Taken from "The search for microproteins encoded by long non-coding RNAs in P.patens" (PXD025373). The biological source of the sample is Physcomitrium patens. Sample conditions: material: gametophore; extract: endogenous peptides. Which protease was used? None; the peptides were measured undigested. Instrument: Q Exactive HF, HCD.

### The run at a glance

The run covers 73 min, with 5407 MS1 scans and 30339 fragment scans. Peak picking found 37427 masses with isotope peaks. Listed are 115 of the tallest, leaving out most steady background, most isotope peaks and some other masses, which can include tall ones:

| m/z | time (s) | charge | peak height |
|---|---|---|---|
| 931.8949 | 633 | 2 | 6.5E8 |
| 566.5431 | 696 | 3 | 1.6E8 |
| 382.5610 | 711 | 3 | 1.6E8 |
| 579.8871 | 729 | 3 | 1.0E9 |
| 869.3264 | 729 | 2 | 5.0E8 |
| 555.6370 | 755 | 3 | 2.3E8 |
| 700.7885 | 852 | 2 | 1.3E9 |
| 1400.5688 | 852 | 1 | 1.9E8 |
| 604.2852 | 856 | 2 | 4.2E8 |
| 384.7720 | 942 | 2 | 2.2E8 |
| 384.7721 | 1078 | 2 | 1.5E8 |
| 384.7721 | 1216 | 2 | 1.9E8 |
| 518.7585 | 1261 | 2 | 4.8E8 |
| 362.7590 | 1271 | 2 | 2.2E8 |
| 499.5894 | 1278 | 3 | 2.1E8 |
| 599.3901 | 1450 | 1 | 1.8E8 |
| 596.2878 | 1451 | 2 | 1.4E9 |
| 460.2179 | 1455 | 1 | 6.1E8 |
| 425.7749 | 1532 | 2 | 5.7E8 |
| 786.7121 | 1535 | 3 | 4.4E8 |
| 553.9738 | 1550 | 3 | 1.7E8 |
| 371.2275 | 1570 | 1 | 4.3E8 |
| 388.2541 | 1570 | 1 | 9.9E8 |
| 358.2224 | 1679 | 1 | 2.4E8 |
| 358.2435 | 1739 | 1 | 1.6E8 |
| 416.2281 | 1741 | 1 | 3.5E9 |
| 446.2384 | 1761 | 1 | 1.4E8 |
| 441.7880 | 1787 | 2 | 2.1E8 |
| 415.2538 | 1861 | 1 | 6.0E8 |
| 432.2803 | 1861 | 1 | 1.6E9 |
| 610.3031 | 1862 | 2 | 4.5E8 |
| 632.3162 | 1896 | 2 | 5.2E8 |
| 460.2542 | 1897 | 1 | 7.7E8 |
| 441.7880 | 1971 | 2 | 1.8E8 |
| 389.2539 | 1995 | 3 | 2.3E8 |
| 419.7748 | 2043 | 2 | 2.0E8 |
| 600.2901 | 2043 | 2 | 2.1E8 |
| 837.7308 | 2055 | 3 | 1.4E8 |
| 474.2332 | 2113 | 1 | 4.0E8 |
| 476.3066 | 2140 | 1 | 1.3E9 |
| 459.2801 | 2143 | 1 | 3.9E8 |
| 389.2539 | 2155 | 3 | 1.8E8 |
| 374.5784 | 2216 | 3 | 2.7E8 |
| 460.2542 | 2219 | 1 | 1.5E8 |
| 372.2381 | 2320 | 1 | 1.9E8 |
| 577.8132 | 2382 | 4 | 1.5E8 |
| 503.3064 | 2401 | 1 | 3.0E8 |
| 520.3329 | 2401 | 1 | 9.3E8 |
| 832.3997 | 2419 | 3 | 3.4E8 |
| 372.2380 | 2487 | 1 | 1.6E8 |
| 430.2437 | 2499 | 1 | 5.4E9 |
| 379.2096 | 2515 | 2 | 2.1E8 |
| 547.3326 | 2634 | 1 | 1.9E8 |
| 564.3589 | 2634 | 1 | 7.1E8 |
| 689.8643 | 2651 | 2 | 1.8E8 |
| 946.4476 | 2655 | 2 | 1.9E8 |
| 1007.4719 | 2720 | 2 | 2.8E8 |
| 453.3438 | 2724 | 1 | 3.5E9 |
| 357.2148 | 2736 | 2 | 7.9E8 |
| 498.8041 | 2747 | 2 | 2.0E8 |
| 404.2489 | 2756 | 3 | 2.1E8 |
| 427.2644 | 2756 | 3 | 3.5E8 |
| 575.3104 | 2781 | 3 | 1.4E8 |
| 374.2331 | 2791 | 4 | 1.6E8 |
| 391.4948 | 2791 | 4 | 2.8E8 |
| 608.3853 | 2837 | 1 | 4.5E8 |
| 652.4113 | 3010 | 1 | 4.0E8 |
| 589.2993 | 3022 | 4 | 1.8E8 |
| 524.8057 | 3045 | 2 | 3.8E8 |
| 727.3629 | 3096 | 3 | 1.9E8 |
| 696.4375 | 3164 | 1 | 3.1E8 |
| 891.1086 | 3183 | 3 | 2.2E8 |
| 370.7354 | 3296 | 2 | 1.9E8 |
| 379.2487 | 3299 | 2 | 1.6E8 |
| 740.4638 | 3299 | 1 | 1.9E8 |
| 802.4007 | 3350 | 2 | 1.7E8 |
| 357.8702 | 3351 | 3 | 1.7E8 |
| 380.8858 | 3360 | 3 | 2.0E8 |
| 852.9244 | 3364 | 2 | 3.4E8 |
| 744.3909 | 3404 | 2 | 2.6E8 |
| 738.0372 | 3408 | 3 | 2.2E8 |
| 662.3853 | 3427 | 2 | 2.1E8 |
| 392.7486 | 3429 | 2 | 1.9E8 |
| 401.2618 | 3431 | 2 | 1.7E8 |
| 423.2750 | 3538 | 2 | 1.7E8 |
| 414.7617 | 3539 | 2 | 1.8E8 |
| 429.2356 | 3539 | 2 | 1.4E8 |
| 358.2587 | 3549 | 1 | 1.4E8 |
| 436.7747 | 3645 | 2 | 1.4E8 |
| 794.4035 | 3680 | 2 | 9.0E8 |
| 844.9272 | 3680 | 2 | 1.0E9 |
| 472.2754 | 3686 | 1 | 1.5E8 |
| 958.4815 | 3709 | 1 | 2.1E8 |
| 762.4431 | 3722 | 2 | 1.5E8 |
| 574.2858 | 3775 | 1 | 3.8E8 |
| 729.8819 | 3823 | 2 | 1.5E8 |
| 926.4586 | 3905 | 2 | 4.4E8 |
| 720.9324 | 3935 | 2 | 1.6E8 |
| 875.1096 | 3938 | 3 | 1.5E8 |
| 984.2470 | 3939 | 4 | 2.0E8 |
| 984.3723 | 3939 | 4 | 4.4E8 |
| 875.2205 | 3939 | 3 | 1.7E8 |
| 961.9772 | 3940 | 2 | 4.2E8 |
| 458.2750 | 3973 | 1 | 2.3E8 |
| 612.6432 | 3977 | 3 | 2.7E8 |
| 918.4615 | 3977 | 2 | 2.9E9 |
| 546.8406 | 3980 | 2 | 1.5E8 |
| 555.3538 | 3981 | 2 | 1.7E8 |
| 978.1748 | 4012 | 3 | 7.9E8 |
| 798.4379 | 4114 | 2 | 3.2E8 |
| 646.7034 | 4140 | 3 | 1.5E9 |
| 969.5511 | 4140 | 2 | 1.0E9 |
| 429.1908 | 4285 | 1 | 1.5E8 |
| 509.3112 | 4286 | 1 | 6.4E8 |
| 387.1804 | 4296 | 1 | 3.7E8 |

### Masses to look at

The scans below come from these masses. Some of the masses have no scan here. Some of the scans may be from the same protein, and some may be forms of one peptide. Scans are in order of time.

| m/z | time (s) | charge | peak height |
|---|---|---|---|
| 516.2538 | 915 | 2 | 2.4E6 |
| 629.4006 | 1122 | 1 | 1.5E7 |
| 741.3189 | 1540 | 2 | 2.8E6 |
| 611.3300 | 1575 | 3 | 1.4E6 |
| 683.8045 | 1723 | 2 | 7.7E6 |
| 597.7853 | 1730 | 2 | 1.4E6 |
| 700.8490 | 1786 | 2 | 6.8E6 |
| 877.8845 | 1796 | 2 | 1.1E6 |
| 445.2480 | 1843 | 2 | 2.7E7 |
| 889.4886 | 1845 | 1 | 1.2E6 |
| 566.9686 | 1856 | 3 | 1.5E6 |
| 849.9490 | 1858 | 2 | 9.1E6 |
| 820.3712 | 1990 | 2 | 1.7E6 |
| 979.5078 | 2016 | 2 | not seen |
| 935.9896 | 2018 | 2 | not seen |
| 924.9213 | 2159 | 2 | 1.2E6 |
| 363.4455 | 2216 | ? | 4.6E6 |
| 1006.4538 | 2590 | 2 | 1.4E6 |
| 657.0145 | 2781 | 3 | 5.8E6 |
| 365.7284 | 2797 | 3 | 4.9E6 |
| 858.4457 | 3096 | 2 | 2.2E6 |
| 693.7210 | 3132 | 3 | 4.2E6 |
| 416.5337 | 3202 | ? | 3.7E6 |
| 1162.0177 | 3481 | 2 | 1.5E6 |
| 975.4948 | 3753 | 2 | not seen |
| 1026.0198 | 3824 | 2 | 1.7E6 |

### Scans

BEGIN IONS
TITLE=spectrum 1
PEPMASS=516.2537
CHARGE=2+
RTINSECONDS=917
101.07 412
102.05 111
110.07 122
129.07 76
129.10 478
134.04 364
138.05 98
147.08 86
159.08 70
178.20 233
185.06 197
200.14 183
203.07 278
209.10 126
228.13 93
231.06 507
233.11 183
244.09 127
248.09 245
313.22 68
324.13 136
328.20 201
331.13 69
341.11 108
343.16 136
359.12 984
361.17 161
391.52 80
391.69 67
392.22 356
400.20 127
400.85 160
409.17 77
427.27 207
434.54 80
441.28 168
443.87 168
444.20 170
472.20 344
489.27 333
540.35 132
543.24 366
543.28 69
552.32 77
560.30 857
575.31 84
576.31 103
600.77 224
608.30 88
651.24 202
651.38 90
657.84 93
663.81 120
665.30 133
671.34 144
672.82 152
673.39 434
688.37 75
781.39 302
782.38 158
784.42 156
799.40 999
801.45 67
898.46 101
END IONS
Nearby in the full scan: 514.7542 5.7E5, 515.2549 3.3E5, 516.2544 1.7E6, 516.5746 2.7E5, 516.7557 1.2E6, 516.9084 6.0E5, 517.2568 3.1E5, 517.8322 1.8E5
Ions assigned:
ion	m/z
imm Q	101.07
y1	134.04
AK internal	200.14
a2	203.07
QV internal	228.13
b2	231.06
y2	233.11
DQ internal	244.09
IAK internal	313.22
AKQ internal	328.20
a3	331.13
b3-H2O	341.11
y3-H2O	343.16
b3	359.12
y3	361.17
b7-NH3 2+	391.69
y7-H2O 2+	392.22
b7 2+	400.20
AKQV internal	427.27
QIAK internal	441.28
b4	472.20
y4	489.27
b5	543.24
y5-NH3	543.28
y5	560.30
b6	671.34
y6	673.39
b7-H2O	781.39
b7-NH3	782.38
y7-NH3	784.42
b7	799.40
y7	801.45
b8	898.46
Putative IDs:
1. DDQIAKQVD (confidence 98%)
Protein: Ribulose bisphosphate carboxylase small subunit (Q9SXH1)

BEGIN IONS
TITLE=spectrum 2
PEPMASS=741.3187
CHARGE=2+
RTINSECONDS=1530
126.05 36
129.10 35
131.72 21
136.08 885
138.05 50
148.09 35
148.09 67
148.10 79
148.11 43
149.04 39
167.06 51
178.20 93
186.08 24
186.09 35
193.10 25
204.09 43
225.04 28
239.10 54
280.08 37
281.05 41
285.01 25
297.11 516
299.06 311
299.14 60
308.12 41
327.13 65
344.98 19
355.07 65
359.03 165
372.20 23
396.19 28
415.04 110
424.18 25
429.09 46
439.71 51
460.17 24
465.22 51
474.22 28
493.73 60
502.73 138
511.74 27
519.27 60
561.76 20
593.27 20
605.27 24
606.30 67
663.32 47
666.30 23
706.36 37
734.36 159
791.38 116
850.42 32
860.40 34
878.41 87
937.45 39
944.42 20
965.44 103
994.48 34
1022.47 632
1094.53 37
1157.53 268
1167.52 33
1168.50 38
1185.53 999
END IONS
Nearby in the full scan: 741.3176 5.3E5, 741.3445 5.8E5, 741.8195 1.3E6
Ions assigned:
ion	m/z
imm Y	136.08
GAG internal	186.09
y2	297.11
YY-CO internal	299.14
SGY internal	308.12
YY internal	327.13
b3	372.20
b8 2+	396.19
b9 2+	439.71
y3	460.17
b10-H2O 2+	474.22
b11-H2O 2+	502.73
b11 2+	511.74
b4	519.27
b12 2+	593.27
b5	606.30
b6	663.32
a7	706.36
b7	734.36
b8	791.38
a9	850.42
b9-H2O	860.40
b9	878.41
a10	937.45
b10	965.44
a11	994.48
b11	1022.47
a12	1157.53
b12-H2O	1167.52
b12-NH3	1168.50
b12	1185.53
Putative IDs:
1. RTNFSGAGSSGYYD (confidence 99%)
Protein: Ribulose bisphosphate carboxylase small subunit (Q9SXH1)

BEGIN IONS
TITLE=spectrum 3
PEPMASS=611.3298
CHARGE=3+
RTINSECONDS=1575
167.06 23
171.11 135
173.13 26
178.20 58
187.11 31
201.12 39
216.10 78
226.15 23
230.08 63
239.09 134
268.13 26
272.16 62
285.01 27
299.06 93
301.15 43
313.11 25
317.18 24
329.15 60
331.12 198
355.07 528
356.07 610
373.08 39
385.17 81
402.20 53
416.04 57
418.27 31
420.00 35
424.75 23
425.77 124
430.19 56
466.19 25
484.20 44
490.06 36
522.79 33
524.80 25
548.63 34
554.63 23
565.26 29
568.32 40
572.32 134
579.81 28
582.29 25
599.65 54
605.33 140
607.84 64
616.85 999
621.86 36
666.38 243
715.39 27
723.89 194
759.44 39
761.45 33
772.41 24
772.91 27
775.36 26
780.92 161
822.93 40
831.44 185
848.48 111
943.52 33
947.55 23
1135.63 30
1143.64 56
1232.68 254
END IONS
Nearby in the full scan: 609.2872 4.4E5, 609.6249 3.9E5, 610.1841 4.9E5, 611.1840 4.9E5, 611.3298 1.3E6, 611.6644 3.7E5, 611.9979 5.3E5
Ions assigned:
ion	m/z
b2	171.11
VS internal	187.11
y4-NH3 2+	201.12
TN internal	216.10
ND internal	230.08
b3	272.16
TND-H2O internal	313.11
NDV internal	329.15
TND internal	331.12
VSSQ internal	402.20
y4	418.27
y8 2+	424.75
TNDV internal	430.19
b5-NH3	484.20
y10 2+	524.80
y16 3+	554.63
y11 2+	568.32
b6-H2O	582.29
p-H2O 3+	605.33
y12-H2O 2+	607.84
y12 2+	616.85
y13 2+	666.38
y14-NH3 2+	715.39
y14 2+	723.89
y7	761.45
y15-NH3 2+	772.41
y15-NH3 2+ 13C	772.91
y15 2+	780.92
y16-NH3 2+	822.93
y16 2+	831.44
y8	848.48
y9	947.55
y11	1135.63
y12	1232.68
Putative IDs:
1. GLTNDVPSTVSSQKKTVA (confidence 99%)
Protein: Nucleotidyl transferase domain-containing protein (LOC112285935, A9RGJ6)

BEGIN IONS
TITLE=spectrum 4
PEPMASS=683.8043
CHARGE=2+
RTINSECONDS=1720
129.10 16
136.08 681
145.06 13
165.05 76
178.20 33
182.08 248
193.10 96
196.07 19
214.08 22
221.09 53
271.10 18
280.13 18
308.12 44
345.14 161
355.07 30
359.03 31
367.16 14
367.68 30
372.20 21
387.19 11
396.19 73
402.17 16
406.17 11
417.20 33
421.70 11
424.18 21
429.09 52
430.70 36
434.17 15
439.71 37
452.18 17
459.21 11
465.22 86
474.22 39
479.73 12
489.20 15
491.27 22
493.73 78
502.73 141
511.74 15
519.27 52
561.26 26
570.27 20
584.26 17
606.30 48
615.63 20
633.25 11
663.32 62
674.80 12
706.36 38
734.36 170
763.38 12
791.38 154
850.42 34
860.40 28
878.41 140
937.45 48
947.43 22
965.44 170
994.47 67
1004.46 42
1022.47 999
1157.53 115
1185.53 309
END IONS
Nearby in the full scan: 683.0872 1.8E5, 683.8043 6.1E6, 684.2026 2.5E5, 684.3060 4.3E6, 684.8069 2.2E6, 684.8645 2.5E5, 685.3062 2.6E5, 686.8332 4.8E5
Against scan 2, the neutral mass is about 115.03 Da lighter. The peaks in common include scan 2's b8, b8 2+, b9, b9 2+, b10, b11, b11 2+ and b12. Moved by the same mass: that scan's y2 to 182.08 (y1 here), y3 to 345.14 (y2 here).
Ions assigned:
ion	m/z
imm Y	136.08
SG internal	145.06
y1	182.08
GY-CO internal	193.10
GY internal	221.09
SGY internal	308.12
y2	345.14
b7 2+	367.68
b3	372.20
b8-H2O 2+	387.19
b8 2+	396.19
y3	402.17
NFSG internal	406.17
b9-H2O 2+	430.70
b9 2+	439.71
b10-H2O 2+	474.22
y4	489.20
a4	491.27
b11-H2O 2+	502.73
b11 2+	511.74
b4	519.27
b12-H2O 2+	584.26
b5	606.30
y6	633.25
b6	663.32
p-H2O 2+	674.80
a7	706.36
b7	734.36
a8	763.38
b8	791.38
a9	850.42
b9-H2O	860.40
b9	878.41
a10	937.45
b10-H2O	947.43
b10	965.44
a11	994.47
b11-H2O	1004.46
b11	1022.47
a12	1157.53
b12	1185.53
Putative IDs:
1. RTNFSGAGSSGYY (confidence 99%)
Protein: Ribulose bisphosphate carboxylase small subunit (Q9SXH1)

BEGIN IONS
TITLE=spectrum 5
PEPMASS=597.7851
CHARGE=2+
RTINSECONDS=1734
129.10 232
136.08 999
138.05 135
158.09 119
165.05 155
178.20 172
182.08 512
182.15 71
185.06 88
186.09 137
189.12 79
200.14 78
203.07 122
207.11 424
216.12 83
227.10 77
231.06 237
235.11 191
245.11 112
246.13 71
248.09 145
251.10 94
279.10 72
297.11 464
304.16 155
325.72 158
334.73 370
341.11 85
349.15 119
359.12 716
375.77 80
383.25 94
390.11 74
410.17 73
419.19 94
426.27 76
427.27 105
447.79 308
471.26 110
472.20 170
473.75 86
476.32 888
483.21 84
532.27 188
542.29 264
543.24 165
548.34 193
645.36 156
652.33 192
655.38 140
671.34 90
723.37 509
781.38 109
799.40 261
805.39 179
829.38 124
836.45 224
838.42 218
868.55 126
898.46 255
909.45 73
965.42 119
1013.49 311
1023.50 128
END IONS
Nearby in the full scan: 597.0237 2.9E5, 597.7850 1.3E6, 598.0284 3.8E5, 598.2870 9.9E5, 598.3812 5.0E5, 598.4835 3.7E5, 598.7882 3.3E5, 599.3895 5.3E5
Compared with scan 1, this peptide measures about 163.06 Da heavier. Shared peaks include scan 1's b2, b3, b4, b5, b6, b7 and b8. Shifted by that mass: scan 1's y1 to 297.11 (y2 here), y4 to 652.33 (y5 here), y5 to 723.37 (y6 here), y6 to 836.45 (y7 here).
Ions assigned:
ion	m/z
imm Y	136.08
y1	182.08
AK internal	200.14
a2	203.07
b2	231.06
y2-H2O	279.10
y2	297.11
b3-H2O	341.11
b3	359.12
AKQV internal	427.27
KQVD internal	471.26
b4	472.20
y8-H2O 2+	473.75
b5	543.24
y5	652.33
b6	671.34
y6	723.37
b7-H2O	781.38
b7	799.40
y7	836.45
b8	898.46
b9	1013.49
Putative IDs:
1. DDQIAKQVDY (confidence 99%)
Protein: Ribulose bisphosphate carboxylase small subunit (Q9SXH1)

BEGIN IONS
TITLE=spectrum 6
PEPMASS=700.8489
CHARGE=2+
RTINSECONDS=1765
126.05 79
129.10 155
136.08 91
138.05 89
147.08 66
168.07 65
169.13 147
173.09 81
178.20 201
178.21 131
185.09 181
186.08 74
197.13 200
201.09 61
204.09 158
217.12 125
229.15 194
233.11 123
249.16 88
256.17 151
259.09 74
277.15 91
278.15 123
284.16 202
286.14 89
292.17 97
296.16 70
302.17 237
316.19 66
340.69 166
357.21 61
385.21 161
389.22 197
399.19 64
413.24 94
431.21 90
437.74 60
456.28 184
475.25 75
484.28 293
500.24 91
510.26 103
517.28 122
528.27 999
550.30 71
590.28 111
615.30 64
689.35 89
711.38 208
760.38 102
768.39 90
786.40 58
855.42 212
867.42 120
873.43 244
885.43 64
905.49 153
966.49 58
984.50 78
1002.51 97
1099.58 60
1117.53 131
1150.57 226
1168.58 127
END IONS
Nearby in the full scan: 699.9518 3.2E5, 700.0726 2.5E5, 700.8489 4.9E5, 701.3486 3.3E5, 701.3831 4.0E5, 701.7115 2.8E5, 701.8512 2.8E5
Ions assigned:
ion	m/z
b2	185.09
y2	233.11
a3	256.17
PPT-H2O internal	278.15
b3	284.16
AVD internal	286.14
PPT internal	296.16
b4	399.19
y4	431.21
b5	500.24
y5-H2O	510.26
y5	528.27
y6	615.30
b8-H2O	768.39
b8	786.40
b9-H2O	855.42
b9	873.43
y10-H2O	984.50
y10	1002.51
y11	1117.53
b12-H2O	1150.57
b12	1168.58
Putative IDs:
1. [Acetyl]-AAVDTKSASPPTVD (confidence 99%)
Protein: Uncharacterized protein (LOC112289844, A9TYF2)

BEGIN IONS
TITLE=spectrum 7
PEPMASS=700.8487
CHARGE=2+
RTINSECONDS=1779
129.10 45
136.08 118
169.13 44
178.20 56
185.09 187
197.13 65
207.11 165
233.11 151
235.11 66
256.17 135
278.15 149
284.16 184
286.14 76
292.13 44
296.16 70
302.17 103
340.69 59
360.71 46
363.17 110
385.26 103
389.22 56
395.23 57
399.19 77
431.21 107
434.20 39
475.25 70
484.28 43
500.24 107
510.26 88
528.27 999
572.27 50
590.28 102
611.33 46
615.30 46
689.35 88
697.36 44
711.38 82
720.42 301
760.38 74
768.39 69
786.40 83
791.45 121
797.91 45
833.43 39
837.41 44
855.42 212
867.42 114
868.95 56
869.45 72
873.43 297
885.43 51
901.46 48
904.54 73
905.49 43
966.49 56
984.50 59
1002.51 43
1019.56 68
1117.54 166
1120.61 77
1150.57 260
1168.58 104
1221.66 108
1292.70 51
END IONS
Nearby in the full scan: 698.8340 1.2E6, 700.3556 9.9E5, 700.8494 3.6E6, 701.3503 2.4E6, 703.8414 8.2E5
Same precursor as scan 6 and at about the same time. Shared peaks include that scan's b9, b12, y2, y4, y5, y6, y10 and y11.
Ions assigned:
ion	m/z
b2	185.09
y2	233.11
a3	256.17
PPT-H2O internal	278.15
b3	284.16
AVD internal	286.14
PPT internal	296.16
PPTV internal	395.23
b4	399.19
y4	431.21
b5	500.24
y5-H2O	510.26
y5	528.27
y6	615.30
b7-H2O	697.36
b8-H2O	768.39
b8	786.40
b9-H2O	855.42
b9	873.43
y9	901.46
y10-H2O	984.50
y10	1002.51
y11	1117.54
b12-H2O	1150.57
b12	1168.58
Putative IDs:
1. [Acetyl]-AAVDTKSASPPTVD (confidence 99%)
Protein: Uncharacterized protein (LOC112289844, A9TYF2)

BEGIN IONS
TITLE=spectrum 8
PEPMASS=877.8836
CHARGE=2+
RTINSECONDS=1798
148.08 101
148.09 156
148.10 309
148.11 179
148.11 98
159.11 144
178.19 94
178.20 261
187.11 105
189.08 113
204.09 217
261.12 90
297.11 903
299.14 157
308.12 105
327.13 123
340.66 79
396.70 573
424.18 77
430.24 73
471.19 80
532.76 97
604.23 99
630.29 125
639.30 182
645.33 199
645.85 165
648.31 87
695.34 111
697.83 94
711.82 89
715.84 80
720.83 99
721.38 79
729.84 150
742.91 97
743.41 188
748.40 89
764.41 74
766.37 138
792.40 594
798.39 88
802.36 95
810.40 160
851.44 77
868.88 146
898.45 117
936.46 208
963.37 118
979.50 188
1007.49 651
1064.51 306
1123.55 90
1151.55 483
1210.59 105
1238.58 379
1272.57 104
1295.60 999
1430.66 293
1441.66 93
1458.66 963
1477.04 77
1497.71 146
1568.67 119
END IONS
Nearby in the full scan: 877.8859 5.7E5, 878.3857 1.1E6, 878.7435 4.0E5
Relative to scan 2, this peptide measures about 273.13 Da heavier. Shared peaks include that scan's y2. Shifted by that mass: that scan's b3 to 645.33 (b6 here), b4 to 792.40 (b7 here), b6 to 936.46 (b9 here), b7 to 1007.49 (b10 here), b8 to 1064.51 (b11 here).
Ions assigned:
ion	m/z
a2	159.11
b2	187.11
y2	297.11
YY-CO internal	299.14
SGY internal	308.12
YY internal	327.13
b4	430.24
SGYY internal	471.19
b11 2+	532.76
y5	604.23
b14-H2O 2+	639.30
b6	645.33
b14 2+	648.31
b15-H2O 2+	720.83
b15 2+	729.84
a7	764.41
b7	792.40
b16-H2O 2+	802.36
p-H2O 2+	868.88
b9	936.46
y10	963.37
a10	979.50
b10	1007.49
b11	1064.51
a12	1123.55
b12	1151.55
a13	1210.59
b13	1238.58
b14	1295.60
a15	1430.66
b15	1458.66
y15	1568.67
Putative IDs:
1. SVSRTNFSGAGSSGYYD (confidence 99%)
Protein: Ribulose bisphosphate carboxylase small subunit (Q9SXH1)

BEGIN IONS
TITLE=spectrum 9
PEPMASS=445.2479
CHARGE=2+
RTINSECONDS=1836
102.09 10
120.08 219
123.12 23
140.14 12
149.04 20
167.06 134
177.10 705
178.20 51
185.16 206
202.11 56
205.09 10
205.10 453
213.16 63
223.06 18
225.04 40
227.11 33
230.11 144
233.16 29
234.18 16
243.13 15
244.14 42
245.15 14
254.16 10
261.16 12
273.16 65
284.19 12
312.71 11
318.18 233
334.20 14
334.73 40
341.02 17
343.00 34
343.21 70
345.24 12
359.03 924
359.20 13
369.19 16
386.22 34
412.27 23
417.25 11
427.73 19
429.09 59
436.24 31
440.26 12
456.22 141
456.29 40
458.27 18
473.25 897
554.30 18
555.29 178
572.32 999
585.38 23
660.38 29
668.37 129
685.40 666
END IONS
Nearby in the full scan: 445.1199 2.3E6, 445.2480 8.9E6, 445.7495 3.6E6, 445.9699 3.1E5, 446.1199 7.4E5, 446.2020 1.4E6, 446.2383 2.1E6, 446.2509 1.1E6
Ions assigned:
ion	m/z
imm F	120.08
a2	177.10
LV-CO internal	185.16
b2	205.10
LV internal	213.16
y2	230.11
FL-CO internal	233.16
SR internal	244.14
RP internal	254.16
FL internal	261.16
b3	318.18
y6-H2O 2+	334.20
VSR internal	343.21
y3-NH3	369.19
y3	386.22
b4	417.25
p-H2O 2+	436.24
VSRP internal	440.26
y4-NH3	456.22
LVSR internal	456.29
y4	473.25
y5-H2O	554.30
y5-NH3	555.29
y5	572.32
b6	660.38
y6-NH3	668.37
y6	685.40
Putative IDs:
1. GFLVSRPN (confidence 95%)
Protein: Ribulose bisphosphate carboxylase small subunit (Q9SXH1)

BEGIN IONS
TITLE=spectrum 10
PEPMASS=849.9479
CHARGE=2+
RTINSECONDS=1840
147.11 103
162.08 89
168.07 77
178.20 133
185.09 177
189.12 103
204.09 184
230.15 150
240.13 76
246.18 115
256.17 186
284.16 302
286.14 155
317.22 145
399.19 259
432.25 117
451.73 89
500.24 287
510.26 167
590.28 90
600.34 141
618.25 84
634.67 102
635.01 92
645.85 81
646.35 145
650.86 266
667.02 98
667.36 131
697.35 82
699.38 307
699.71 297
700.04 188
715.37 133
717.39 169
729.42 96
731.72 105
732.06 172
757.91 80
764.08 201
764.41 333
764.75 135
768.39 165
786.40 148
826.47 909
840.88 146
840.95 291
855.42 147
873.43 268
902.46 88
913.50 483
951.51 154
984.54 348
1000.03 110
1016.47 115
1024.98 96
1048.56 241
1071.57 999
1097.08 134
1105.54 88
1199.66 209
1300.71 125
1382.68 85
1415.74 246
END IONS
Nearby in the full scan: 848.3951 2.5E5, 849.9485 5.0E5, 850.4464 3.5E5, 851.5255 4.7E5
Relative to scan 6, this peptide measures about 298.20 Da heavier. The peaks in common include scan 6's b2, b3, b4, b5, b8 and b9. Moved by the same mass: scan 6's y4 to 729.42 (y7 here), y5 to 826.47 (y8 here), y6 to 913.50 (y9 here), y10 to 1300.71 (y13 here), y11 to 1415.74 (y14 here).
Ions assigned:
ion	m/z
y1	147.11
b2	185.09
TK internal	230.15
y2	246.18
a3	256.17
b3	284.16
AVD internal	286.14
y3	317.22
b4	399.19
y4	432.25
b5	500.24
PPTVD internal	510.26
y12 2+	600.34
y13 2+	650.86
b7-H2O	697.35
y14-H2O 2+	699.38
b7	715.37
y7	729.42
y15 2+	757.91
b8-H2O	768.39
b8	786.40
y8	826.47
p-H2O 2+	840.95
b9-H2O	855.42
b9	873.43
y9	913.50
y10	984.54
y11	1071.57
y12	1199.66
y13	1300.71
b14	1382.68
y14	1415.74
Putative IDs:
1. [Acetyl]-AAVDTKSASPPTVDAVK (confidence 99%)
Protein: Uncharacterized protein (LOC112289844, A9TYF2)

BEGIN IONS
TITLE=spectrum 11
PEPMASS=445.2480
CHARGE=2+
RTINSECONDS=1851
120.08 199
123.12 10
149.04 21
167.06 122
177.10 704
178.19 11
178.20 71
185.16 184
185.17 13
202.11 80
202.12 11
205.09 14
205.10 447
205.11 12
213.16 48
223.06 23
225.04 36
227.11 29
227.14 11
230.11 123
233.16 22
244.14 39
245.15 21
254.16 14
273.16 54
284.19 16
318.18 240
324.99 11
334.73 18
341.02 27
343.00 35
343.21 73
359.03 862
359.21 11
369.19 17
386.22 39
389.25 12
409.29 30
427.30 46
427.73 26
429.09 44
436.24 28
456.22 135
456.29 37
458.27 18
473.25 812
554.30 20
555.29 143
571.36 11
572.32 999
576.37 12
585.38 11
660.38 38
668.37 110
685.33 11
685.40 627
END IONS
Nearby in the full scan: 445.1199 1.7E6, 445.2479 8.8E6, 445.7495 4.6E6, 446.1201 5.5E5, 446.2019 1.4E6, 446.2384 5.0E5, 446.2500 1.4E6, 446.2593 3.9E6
Same precursor as scan 9 and at about the same time. Recurring here: scan 9's b2, b3, b6, y2, y3, y4, y5 and y6.
Ions assigned:
ion	m/z
imm F	120.08
a2	177.10
LV-CO internal	185.16
b2	205.10
LV internal	213.16
y2	230.11
SR internal	244.14
RP internal	254.16
b3	318.18
VSR internal	343.21
y3-NH3	369.19
y3	386.22
p-H2O 2+	436.24
y4-NH3	456.22
LVSR internal	456.29
y4	473.25
y5-H2O	554.30
y5-NH3	555.29
y5	572.32
b6	660.38
y6-NH3	668.37
y6	685.40
Putative IDs:
1. GFLVSRPN (confidence 95%)
Protein: Ribulose bisphosphate carboxylase small subunit (Q9SXH1)

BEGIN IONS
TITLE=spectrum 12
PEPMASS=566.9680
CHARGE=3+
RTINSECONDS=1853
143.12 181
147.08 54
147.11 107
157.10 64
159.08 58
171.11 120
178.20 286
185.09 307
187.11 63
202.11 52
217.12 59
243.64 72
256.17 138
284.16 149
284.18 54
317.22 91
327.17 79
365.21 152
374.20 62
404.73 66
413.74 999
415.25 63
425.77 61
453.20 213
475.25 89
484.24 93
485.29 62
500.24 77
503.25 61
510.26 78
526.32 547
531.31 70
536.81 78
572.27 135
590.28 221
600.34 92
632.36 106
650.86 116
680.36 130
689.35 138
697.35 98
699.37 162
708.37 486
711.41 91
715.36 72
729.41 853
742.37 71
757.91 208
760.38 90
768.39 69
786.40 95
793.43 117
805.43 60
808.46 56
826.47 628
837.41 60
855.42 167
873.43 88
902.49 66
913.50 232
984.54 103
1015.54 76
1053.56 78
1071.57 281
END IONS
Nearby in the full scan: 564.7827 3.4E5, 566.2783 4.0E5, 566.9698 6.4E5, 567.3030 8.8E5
The same neutral mass as scan 10, in a different charge state and at about the same time. Recurring here: that scan's y7, y8, y9, y10, y11, y12 2+, y13 2+ and y15 2+.
Ions assigned:
ion	m/z
AV-CO internal	143.12
y1	147.11
a2	157.10
SA internal	159.08
AV internal	171.11
b2	185.09
a3	256.17
b3	284.16
y3	317.22
y7 2+	365.21
KSAS internal	374.20
y8-H2O 2+	404.73
y8 2+	413.74
PTVDA internal	484.24
b5	500.24
PPTVD internal	510.26
y5	531.31
y12 2+	600.34
y6	632.36
y13 2+	650.86
b7-H2O	697.35
y14-H2O 2+	699.37
y14 2+	708.37
y7-H2O	711.41
b7	715.36
y7	729.41
y15 2+	757.91
b8-H2O	768.39
b8	786.40
y16 2+	793.43
y8-H2O	808.46
y8	826.47
b9-H2O	855.42
b9	873.43
y9	913.50
y10	984.54
y11-H2O	1053.56
y11	1071.57
Putative IDs:
1. [Acetyl]-AAVDTKSASPPTVDAVK (confidence 99%)
Protein: Uncharacterized protein (LOC112289844, A9TYF2)

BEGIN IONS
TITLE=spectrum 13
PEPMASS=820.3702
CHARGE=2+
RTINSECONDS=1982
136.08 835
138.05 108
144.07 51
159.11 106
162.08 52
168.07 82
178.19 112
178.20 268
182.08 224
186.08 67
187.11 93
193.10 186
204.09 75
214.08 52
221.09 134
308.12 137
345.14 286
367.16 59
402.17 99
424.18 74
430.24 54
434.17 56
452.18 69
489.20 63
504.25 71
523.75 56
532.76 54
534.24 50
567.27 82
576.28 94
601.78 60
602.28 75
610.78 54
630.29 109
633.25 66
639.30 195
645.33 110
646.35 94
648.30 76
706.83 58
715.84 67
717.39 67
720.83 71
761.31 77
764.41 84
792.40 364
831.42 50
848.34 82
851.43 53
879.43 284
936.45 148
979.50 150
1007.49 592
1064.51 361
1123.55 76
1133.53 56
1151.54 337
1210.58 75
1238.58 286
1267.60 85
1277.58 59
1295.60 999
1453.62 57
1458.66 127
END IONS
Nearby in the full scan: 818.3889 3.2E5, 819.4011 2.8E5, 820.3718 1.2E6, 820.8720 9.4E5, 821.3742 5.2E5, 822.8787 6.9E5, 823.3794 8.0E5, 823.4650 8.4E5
Compared with scan 8, this peptide measures about 115.03 Da lighter. Recurring here: that scan's b10, b11, b11 2+, b12, b13, b14, b14 2+ and b15. Shifted by that mass: that scan's y2 to 182.08 (y1 here), y5 to 489.20 (y4 here), y10 to 848.34 (y9 here), y15 to 1453.62 (y14 here).
Ions assigned:
ion	m/z
imm Y	136.08
a2	159.11
y1	182.08
b2	187.11
GY-CO internal	193.10
GY internal	221.09
SGY internal	308.12
y2	345.14
y3	402.17
b4	430.24
y4	489.20
b10 2+	504.25
b11-H2O 2+	523.75
b11 2+	532.76
b12-H2O 2+	567.27
b12 2+	576.28
b13-H2O 2+	610.78
y6	633.25
b14-H2O 2+	639.30
b6	645.33
b14 2+	648.30
b15-H2O 2+	720.83
y8	761.31
a7	764.41
b7	792.40
y9	848.34
a8	851.43
b8	879.43
b9	936.45
a10	979.50
b10	1007.49
b11	1064.51
a12	1123.55
b12-H2O	1133.53
b12	1151.54
a13	1210.58
b13	1238.58
a14	1267.60
b14-H2O	1277.58
b14	1295.60
y14	1453.62
b15	1458.66
Putative IDs:
1. SVSRTNFSGAGSSGYY (confidence 99%)
Protein: Ribulose bisphosphate carboxylase small subunit (Q9SXH1)

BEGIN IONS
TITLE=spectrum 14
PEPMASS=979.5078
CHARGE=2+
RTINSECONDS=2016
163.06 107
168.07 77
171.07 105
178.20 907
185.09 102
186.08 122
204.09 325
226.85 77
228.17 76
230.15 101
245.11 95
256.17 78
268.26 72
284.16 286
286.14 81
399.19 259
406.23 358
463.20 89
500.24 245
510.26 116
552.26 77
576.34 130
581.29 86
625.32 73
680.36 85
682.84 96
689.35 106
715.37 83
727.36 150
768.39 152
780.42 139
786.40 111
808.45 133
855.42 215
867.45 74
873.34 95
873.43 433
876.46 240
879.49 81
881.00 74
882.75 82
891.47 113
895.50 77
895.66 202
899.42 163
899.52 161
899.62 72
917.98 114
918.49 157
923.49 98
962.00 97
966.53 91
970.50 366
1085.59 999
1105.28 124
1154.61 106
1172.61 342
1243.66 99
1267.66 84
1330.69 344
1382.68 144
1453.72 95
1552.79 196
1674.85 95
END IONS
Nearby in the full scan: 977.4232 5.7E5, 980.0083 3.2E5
Against scan 12, this peptide measures about 259.12 Da heavier. The peaks in common include scan 12's b2, b3, b5, b7, b8 and b9. Shifted by that mass: scan 12's y1 to 406.23 (y4 here), y3 to 576.34 (y6 here), y8 to 1085.59 (y11 here), y9 to 1172.61 (y12 here), y10 to 1243.66 (y13 here).
Ions assigned:
ion	m/z
b2	185.09
VK internal	228.17
TK internal	230.15
a3	256.17
b3	284.16
AVD internal	286.14
b4	399.19
y4	406.23
b5	500.24
PPTVD internal	510.26
y6	576.34
PPTVDA internal	581.29
b13-H2O 2+	625.32
b14-H2O 2+	682.84
b7	715.37
b15 2+	727.36
b8-H2O	768.39
y16 2+	780.42
b8	786.40
b9-H2O	855.42
b18-H2O 2+	867.45
b9	873.43
b18 2+	876.46
b19-H2O 2+	917.98
b19-H2O 2+ 13C	918.49
y11	1085.59
y12-H2O	1154.61
y12	1172.61
y13	1243.66
b13	1267.66
y14	1330.69
b14	1382.68
b15	1453.72
b16	1552.79
y17	1674.85
Putative IDs:
1. [Acetyl]-AAVDTKSASPPTVDAVKATS (confidence 99%)
Protein: Uncharacterized protein (LOC112289844, A9TYF2)

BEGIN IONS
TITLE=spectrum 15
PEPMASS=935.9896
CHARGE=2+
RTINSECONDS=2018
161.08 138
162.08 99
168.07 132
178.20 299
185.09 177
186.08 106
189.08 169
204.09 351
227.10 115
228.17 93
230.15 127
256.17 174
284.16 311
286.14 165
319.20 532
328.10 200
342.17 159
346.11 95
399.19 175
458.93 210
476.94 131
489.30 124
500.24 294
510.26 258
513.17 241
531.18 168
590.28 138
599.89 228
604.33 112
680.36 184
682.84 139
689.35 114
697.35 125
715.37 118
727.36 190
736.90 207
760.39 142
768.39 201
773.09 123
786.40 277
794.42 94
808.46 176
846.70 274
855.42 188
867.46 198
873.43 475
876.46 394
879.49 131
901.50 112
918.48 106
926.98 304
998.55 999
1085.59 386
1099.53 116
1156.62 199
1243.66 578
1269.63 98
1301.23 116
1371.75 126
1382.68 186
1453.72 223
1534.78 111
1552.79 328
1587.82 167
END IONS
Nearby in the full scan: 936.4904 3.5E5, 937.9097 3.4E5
Relative to scan 14, the neutral mass is about 87.04 Da lighter. Shared peaks include that scan's b7, b8, b9, b14, b15, b15 2+, b16 and b18 2+. Shifted by that mass: scan 14's y4 to 319.20 (y3 here), y6 to 489.30 (y5 here), y11 to 998.55 (y10 here), y12 to 1085.59 (y11 here), y13 to 1156.62 (y12 here).
Ions assigned:
ion	m/z
b2	185.09
VK internal	228.17
TK internal	230.15
a3	256.17
b3	284.16
AVD internal	286.14
y3	319.20
b4	399.19
y5	489.30
b5	500.24
PPTVD internal	510.26
y6	604.33
b14-H2O 2+	682.84
b7-H2O	697.35
b7	715.37
b15 2+	727.36
y15 2+	736.90
b8-H2O	768.39
b8	786.40
y16 2+	794.42
b9-H2O	855.42
b18-H2O 2+	867.46
b9	873.43
b18 2+	876.46
y9	901.50
p-H2O 2+	926.98
y10	998.55
y11	1085.59
y12	1156.62
y13	1243.66
y14	1371.75
b14	1382.68
b15	1453.72
b16-H2O	1534.78
b16	1552.79
y16	1587.82
Putative IDs:
1. [Acetyl]-AAVDTKSASPPTVDAVKAT (confidence 99%)
Protein: Uncharacterized protein (LOC112289844, A9TYF2)

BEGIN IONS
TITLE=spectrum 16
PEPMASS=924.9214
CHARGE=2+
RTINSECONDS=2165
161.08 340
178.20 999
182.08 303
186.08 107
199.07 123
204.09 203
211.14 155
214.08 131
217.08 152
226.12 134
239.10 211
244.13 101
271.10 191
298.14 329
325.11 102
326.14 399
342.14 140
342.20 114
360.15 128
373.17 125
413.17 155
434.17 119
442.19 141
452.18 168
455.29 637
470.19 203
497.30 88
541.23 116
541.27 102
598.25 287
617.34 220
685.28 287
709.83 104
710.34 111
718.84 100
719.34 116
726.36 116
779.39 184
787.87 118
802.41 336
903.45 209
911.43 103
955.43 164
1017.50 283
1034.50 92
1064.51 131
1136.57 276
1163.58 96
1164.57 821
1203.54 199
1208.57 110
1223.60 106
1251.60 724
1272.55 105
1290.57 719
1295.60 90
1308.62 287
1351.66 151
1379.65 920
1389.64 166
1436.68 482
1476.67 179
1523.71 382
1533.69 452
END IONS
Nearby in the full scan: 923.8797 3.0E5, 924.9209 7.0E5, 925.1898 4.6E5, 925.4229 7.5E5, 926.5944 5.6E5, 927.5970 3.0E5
Ions assigned:
ion	m/z
y1	182.08
b2-H2O	199.07
b2	217.08
VGS-H2O internal	226.12
y2	239.10
VGS internal	244.13
b3-H2O	298.14
y3	326.14
b4	373.17
y4	413.17
b5-H2O	442.19
y5-H2O	452.18
y5	470.19
y6	541.23
b6-H2O	541.27
y7	598.25
y8	685.28
b15-H2O 2+	709.83
b15-NH3 2+	710.34
b15 2+	718.84
b15 2+ 13C	719.34
b8	802.41
b9	903.45
b10	1017.50
a11	1136.57
b11	1164.57
y12	1203.54
a12	1223.60
b12	1251.60
y13	1290.57
b13	1308.62
a14	1351.66
b14	1379.65
y14	1389.64
b15	1436.68
y15	1476.67
b16	1523.71
y16	1533.69
Putative IDs:
1. DTVGSVSRTNFSGAGSSGY (confidence 99%)
Protein: Ribulose bisphosphate carboxylase small subunit (Q9SXH1)

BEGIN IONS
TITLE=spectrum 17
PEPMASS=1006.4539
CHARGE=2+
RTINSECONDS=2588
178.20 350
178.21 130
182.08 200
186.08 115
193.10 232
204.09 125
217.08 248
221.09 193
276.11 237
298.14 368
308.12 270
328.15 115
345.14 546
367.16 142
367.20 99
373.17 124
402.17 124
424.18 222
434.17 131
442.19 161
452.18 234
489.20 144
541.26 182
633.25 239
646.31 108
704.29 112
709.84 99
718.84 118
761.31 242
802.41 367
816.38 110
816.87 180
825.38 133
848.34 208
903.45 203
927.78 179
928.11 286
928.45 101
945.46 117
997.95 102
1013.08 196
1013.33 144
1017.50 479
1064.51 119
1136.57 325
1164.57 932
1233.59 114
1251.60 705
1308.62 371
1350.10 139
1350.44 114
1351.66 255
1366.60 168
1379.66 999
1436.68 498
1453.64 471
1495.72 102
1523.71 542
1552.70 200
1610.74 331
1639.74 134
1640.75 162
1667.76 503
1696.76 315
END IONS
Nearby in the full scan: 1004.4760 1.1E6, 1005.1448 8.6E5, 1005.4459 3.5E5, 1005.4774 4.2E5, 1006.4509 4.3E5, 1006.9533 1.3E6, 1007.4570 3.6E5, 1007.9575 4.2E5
Relative to scan 16, the neutral mass is about 163.07 Da heavier. Recurring here: scan 16's b11, b12, b13, b14, b15, b15 2+, b16 and y1. Moved by the same mass: scan 16's y2 to 402.17 (y3 here), y3 to 489.20 (y4 here), y5 to 633.25 (y6 here), y6 to 704.29 (y7 here), y7 to 761.31 (y8 here).
Ions assigned:
ion	m/z
y1	182.08
GY-CO internal	193.10
b2	217.08
GY internal	221.09
b3-H2O	298.14
SGY internal	308.12
y2	345.14
b4	373.17
y3	402.17
b5-H2O	442.19
y4	489.20
b6-H2O	541.26
y6	633.25
b7	646.31
y7	704.29
b15-H2O 2+	709.84
b15 2+	718.84
y8	761.31
b8	802.41
b18-H2O 2+	825.38
y9	848.34
b9	903.45
b10	1017.50
a11	1136.57
b11	1164.57
b12-H2O	1233.59
b12	1251.60
b13	1308.62
a14	1351.66
y13	1366.60
b14	1379.66
b15	1436.68
y14	1453.64
a16	1495.72
b16	1523.71
y15	1552.70
b17	1610.74
y16	1639.74
y16 13C	1640.75
b18	1667.76
y17	1696.76
Putative IDs:
1. DTVGSVSRTNFSGAGSSGYY (confidence 99%)
Protein: Ribulose bisphosphate carboxylase small subunit (Q9SXH1)

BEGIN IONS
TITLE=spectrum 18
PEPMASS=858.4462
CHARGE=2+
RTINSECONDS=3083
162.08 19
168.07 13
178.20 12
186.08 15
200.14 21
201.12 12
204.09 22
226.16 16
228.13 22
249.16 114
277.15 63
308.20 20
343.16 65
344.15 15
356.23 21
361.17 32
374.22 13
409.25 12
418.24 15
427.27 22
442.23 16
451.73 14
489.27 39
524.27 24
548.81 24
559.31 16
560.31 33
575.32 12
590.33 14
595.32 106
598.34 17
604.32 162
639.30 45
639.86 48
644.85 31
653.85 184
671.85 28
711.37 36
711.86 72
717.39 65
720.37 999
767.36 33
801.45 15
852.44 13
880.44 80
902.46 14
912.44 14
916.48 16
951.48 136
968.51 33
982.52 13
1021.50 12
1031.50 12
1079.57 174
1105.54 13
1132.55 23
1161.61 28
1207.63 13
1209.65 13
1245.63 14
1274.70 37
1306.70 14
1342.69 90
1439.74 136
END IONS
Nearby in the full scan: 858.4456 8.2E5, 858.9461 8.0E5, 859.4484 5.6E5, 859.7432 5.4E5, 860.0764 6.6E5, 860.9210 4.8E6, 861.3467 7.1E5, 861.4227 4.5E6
Relative to scan 1, this peptide measures about 684.38 Da heavier. Recurring here: that scan's y3, y4, y5 and y7.
Ions assigned:
ion	m/z
AK internal	200.14
QV internal	228.13
a2	249.16
b2	277.15
LPP internal	308.20
y3-H2O	343.16
y3-NH3	344.15
KQV internal	356.23
y3	361.17
PPLT internal	409.25
AKQV internal	427.27
y4	489.27
PPLTD internal	524.27
y5	560.31
PPLTDD internal	639.30
y12 2+	671.85
y13-H2O 2+	711.37
y13-NH3 2+	711.86
y13 2+	720.37
y7	801.45
y8	916.48
y9	1031.50
y10	1132.55
y11	1245.63
y12	1342.69
y13	1439.74
Putative IDs:
1. YLPPLTDDQIAKQVD (confidence 99%)
Protein: Ribulose bisphosphate carboxylase small subunit (Q9SXH1)

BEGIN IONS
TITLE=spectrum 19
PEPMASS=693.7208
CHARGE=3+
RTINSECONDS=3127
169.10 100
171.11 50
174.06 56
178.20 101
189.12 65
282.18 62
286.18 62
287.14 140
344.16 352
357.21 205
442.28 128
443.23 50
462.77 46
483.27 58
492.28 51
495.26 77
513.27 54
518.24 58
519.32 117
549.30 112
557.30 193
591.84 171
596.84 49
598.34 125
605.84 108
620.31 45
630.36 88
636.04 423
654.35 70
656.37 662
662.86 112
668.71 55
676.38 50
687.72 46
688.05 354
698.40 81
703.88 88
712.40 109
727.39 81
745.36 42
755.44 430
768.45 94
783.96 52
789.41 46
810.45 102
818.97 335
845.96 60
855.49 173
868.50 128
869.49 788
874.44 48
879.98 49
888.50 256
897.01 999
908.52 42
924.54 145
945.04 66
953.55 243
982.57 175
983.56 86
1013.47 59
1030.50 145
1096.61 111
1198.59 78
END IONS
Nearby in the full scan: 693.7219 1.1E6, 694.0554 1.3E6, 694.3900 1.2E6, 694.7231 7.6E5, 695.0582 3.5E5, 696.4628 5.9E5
Ions assigned:
ion	m/z
y2-H2O	171.11
b1	174.06
y2	189.12
y3	286.18
b2	287.14
b3	344.16
y4	442.28
b4	443.23
b9-H2O 2+	483.27
b9 2+	492.28
b10 2+	549.30
y5	557.30
b11-H2O 2+	596.84
y17 3+	598.34
b11 2+	605.84
y18 3+	636.04
b12-NH3 2+	654.35
y6	656.37
b12 2+	662.86
p-H2O 3+	687.72
p-NH3 3+	688.05
b13-NH3 2+	703.88
b13 2+	712.40
b7	727.39
y7	755.44
y15 2+	818.97
b8	855.49
y16 2+	868.50
y8	869.49
y17 2+	897.01
y18-NH3 2+	945.04
y18 2+	953.55
y9	982.57
y10	1096.61
Putative IDs:
1. [Acetyl]-MIGVGRAKQNLNVVDRPLG (confidence 99%)
Protein: Trafficking protein particle complex subunit (LOC112272678, A9TS83)

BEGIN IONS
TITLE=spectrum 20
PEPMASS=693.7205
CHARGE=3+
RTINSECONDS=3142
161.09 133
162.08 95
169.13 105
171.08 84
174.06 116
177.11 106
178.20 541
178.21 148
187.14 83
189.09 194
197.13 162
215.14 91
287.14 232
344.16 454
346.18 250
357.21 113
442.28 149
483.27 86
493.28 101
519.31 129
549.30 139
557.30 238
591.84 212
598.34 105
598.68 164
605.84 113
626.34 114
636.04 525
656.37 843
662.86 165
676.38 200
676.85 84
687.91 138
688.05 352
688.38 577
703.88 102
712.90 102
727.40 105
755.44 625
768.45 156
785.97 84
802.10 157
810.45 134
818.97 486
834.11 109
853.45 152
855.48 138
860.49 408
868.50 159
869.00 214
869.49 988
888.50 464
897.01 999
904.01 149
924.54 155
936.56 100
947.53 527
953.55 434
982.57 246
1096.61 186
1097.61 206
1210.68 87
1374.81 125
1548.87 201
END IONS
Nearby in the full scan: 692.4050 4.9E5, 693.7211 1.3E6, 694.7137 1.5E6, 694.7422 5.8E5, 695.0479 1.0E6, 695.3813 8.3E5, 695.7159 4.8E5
Same precursor as scan 19 and at about the same time. Shared peaks include that scan's y9, y10, y15 2+, y16 2+, y17 2+, y17 3+, y18 2+ and y18 3+.
Ions assigned:
ion	m/z
b1	174.06
b2	287.14
b3	344.16
y4	442.28
b9-H2O 2+	483.27
b10 2+	549.30
y5	557.30
y17 3+	598.34
y17 3+ 13C	598.68
b11 2+	605.84
y18 3+	636.04
y6	656.37
b12 2+	662.86
p-NH3 3+	688.05
p-NH3 3+ 13C	688.38
b13-NH3 2+	703.88
b7	727.40
y7	755.44
y15 2+	818.97
b8	855.48
y16 2+	868.50
y16 2+ 13C	869.00
y8	869.49
b16-H2O 2+	888.50
y17 2+	897.01
y18 2+	953.55
y9	982.57
y10	1096.61
y10 13C	1097.61
b11	1210.68
Putative IDs:
1. [Acetyl]-MIGVGRAKQNLNVVDRPLG (confidence 99%)
Protein: Trafficking protein particle complex subunit (LOC112272678, A9TS83)

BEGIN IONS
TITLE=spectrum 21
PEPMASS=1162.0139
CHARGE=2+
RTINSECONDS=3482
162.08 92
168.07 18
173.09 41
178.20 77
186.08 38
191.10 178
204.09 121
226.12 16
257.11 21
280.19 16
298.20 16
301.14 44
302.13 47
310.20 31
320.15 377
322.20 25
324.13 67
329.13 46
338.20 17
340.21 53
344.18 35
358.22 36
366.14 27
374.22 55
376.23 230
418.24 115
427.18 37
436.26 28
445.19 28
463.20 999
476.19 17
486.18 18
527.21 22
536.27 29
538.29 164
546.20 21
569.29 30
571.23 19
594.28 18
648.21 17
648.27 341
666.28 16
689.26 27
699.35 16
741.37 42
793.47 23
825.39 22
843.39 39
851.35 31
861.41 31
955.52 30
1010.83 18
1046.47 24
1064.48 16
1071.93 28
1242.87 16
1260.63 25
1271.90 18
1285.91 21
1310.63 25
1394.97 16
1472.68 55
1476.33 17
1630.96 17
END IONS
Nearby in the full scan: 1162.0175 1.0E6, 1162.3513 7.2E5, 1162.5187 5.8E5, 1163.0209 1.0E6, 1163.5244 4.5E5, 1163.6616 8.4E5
Ions assigned: none
Putative IDs: unassigned

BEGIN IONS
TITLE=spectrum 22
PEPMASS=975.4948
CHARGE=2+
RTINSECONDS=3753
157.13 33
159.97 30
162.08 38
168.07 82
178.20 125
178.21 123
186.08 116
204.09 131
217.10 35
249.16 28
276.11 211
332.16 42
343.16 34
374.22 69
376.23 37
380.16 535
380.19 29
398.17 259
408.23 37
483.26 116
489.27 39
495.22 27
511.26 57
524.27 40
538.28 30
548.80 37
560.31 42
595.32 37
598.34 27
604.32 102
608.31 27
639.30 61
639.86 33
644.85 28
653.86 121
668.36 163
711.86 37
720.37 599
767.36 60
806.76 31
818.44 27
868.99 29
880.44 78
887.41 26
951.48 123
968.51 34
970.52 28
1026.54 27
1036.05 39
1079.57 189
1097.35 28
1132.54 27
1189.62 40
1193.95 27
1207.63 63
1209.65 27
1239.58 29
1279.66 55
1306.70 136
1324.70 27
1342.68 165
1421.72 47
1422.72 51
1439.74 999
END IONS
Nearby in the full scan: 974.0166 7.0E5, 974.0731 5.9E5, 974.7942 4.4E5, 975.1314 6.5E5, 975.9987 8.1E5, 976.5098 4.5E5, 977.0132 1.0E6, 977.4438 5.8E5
Relative to scan 18, this peptide measures about 234.10 Da heavier. Shared peaks include scan 18's y4, y5, y10, y12, y13 and y13 2+. Shifted by that mass: that scan's b2 to 511.26 (b4 here).
Ions assigned:
ion	m/z
b2-H2O	217.10
y3-H2O	343.16
b3-H2O	380.16
b3	398.17
a4	483.26
y4	489.27
b4	511.26
PPLTD internal	524.27
y5	560.31
b5	608.31
PPLTDD internal	639.30
y13-NH3 2+	711.86
y13 2+	720.37
b7	818.44
y10	1132.54
y12-H2O	1324.70
y12	1342.68
y13-H2O	1421.72
y13-NH3	1422.72
y13	1439.74
Putative IDs:
1. FSYLPPLTDDQIAKQVD (confidence 90%)
Protein: Ribulose bisphosphate carboxylase small subunit (Q9SXH1)

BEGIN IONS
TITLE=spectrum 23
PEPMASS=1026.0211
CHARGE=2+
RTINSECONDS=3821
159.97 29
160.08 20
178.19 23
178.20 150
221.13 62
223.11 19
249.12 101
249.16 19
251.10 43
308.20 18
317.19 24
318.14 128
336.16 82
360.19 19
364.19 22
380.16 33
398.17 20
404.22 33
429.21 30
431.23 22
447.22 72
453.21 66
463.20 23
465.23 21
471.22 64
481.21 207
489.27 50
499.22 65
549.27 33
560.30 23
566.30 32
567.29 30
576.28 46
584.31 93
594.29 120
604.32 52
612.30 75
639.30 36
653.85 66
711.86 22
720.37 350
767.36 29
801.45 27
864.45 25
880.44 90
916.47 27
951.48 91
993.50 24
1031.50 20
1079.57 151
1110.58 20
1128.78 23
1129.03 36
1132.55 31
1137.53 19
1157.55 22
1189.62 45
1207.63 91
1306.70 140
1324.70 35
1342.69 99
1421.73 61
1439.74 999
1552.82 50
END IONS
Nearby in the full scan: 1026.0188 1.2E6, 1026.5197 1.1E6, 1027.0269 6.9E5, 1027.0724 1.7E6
Relative to scan 22, the neutral mass is about 101.05 Da heavier. Recurring here: that scan's y4, y5, y10, y12, y13 and y13 2+. Shifted by that mass: scan 22's b3 to 499.22 (b4 here), b4 to 612.30 (b5 here).
Ions assigned:
ion	m/z
a2	221.13
SY-CO internal	223.11
b2	249.12
SY internal	251.10
LPP internal	308.20
b3-H2O	318.14
b3	336.16
SYL internal	364.19
FSY-H2O internal	380.16
FSY internal	398.17
a4	471.22
b4-H2O	481.21
y4	489.27
b4	499.22
y5	560.30
a5	584.31
b5-H2O	594.29
b5	612.30
PPLTDD internal	639.30
y13-NH3 2+	711.86
y13 2+	720.37
y7	801.45
y8	916.47
y9	1031.50
y10	1132.55
y12	1342.69
y13-H2O	1421.73
y13	1439.74
y14	1552.82
Putative IDs:
1. TFSYLPPLTDDQIAKQVD (confidence 99%)
Protein: Ribulose bisphosphate carboxylase small subunit (Q9SXH1)

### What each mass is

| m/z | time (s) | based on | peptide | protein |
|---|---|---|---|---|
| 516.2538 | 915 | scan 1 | DDQIAKQVD | Ribulose bisphosphate carboxylase small subunit (Q9SXH1) |
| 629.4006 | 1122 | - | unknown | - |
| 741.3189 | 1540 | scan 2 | RTNFSGAGSSGYYD | Ribulose bisphosphate carboxylase small subunit (Q9SXH1) |
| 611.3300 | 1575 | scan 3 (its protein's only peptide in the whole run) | GLTNDVPSTVSSQKKTVA | Nucleotidyl transferase domain-containing protein (A9RGJ6) (rests on one peptide) |
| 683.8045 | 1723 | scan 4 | RTNFSGAGSSGYY | Ribulose bisphosphate carboxylase small subunit (Q9SXH1) |
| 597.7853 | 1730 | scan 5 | DDQIAKQVDY | Ribulose bisphosphate carboxylase small subunit (Q9SXH1) |
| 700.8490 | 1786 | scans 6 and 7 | [Acetyl]-AAVDTKSASPPTVD | Uncharacterized protein (A9TYF2) |
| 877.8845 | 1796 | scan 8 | SVSRTNFSGAGSSGYYD | Ribulose bisphosphate carboxylase small subunit (Q9SXH1) |
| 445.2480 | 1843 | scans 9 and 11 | GFLVSRPN | Ribulose bisphosphate carboxylase small subunit (Q9SXH1) |
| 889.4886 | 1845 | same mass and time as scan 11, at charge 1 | GFLVSRPN | Ribulose bisphosphate carboxylase small subunit (Q9SXH1) |
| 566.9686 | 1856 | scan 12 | [Acetyl]-AAVDTKSASPPTVDAVK | Uncharacterized protein (A9TYF2) |
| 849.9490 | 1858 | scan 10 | [Acetyl]-AAVDTKSASPPTVDAVK | Uncharacterized protein (A9TYF2) |
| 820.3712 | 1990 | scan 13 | SVSRTNFSGAGSSGYY | Ribulose bisphosphate carboxylase small subunit (Q9SXH1) |
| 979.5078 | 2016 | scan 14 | [Acetyl]-AAVDTKSASPPTVDAVKATS | Uncharacterized protein (A9TYF2) |
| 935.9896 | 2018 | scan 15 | [Acetyl]-AAVDTKSASPPTVDAVKAT | Uncharacterized protein (A9TYF2) |
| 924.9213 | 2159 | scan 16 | DTVGSVSRTNFSGAGSSGY | Ribulose bisphosphate carboxylase small subunit (Q9SXH1) |
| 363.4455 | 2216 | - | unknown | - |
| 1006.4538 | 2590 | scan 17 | DTVGSVSRTNFSGAGSSGYY | Ribulose bisphosphate carboxylase small subunit (Q9SXH1) |
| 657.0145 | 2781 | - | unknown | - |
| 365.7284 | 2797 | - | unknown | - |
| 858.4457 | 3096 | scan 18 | YLPPLTDDQIAKQVD | Ribulose bisphosphate carboxylase small subunit (Q9SXH1) |
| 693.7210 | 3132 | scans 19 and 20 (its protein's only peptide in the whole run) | [Acetyl]-MIGVGRAKQNLNVVDRPLG | Trafficking protein particle complex subunit (A9TS83) (rests on one peptide) |
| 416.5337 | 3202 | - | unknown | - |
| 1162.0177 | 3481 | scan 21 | unknown | - |
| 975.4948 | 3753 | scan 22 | FSYLPPLTDDQIAKQVD | Ribulose bisphosphate carboxylase small subunit (Q9SXH1) |
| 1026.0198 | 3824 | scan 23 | TFSYLPPLTDDQIAKQVD | Ribulose bisphosphate carboxylase small subunit (Q9SXH1) |

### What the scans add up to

- Scans 1, 2, 4, 5, 8, 9, 11, 13, 16, 17, 18, 22 and 23: 12 peptides of Ribulose bisphosphate carboxylase small subunit (Q9SXH1). These scans cover residues 105-123, 136-156 and 207-214 of its 214 residues.
- Scans 6, 7, 10, 12, 14 and 15: 4 peptides of Uncharacterized protein (LOC112289844, A9TYF2). These scans cover residues 2-21 of its 310 residues.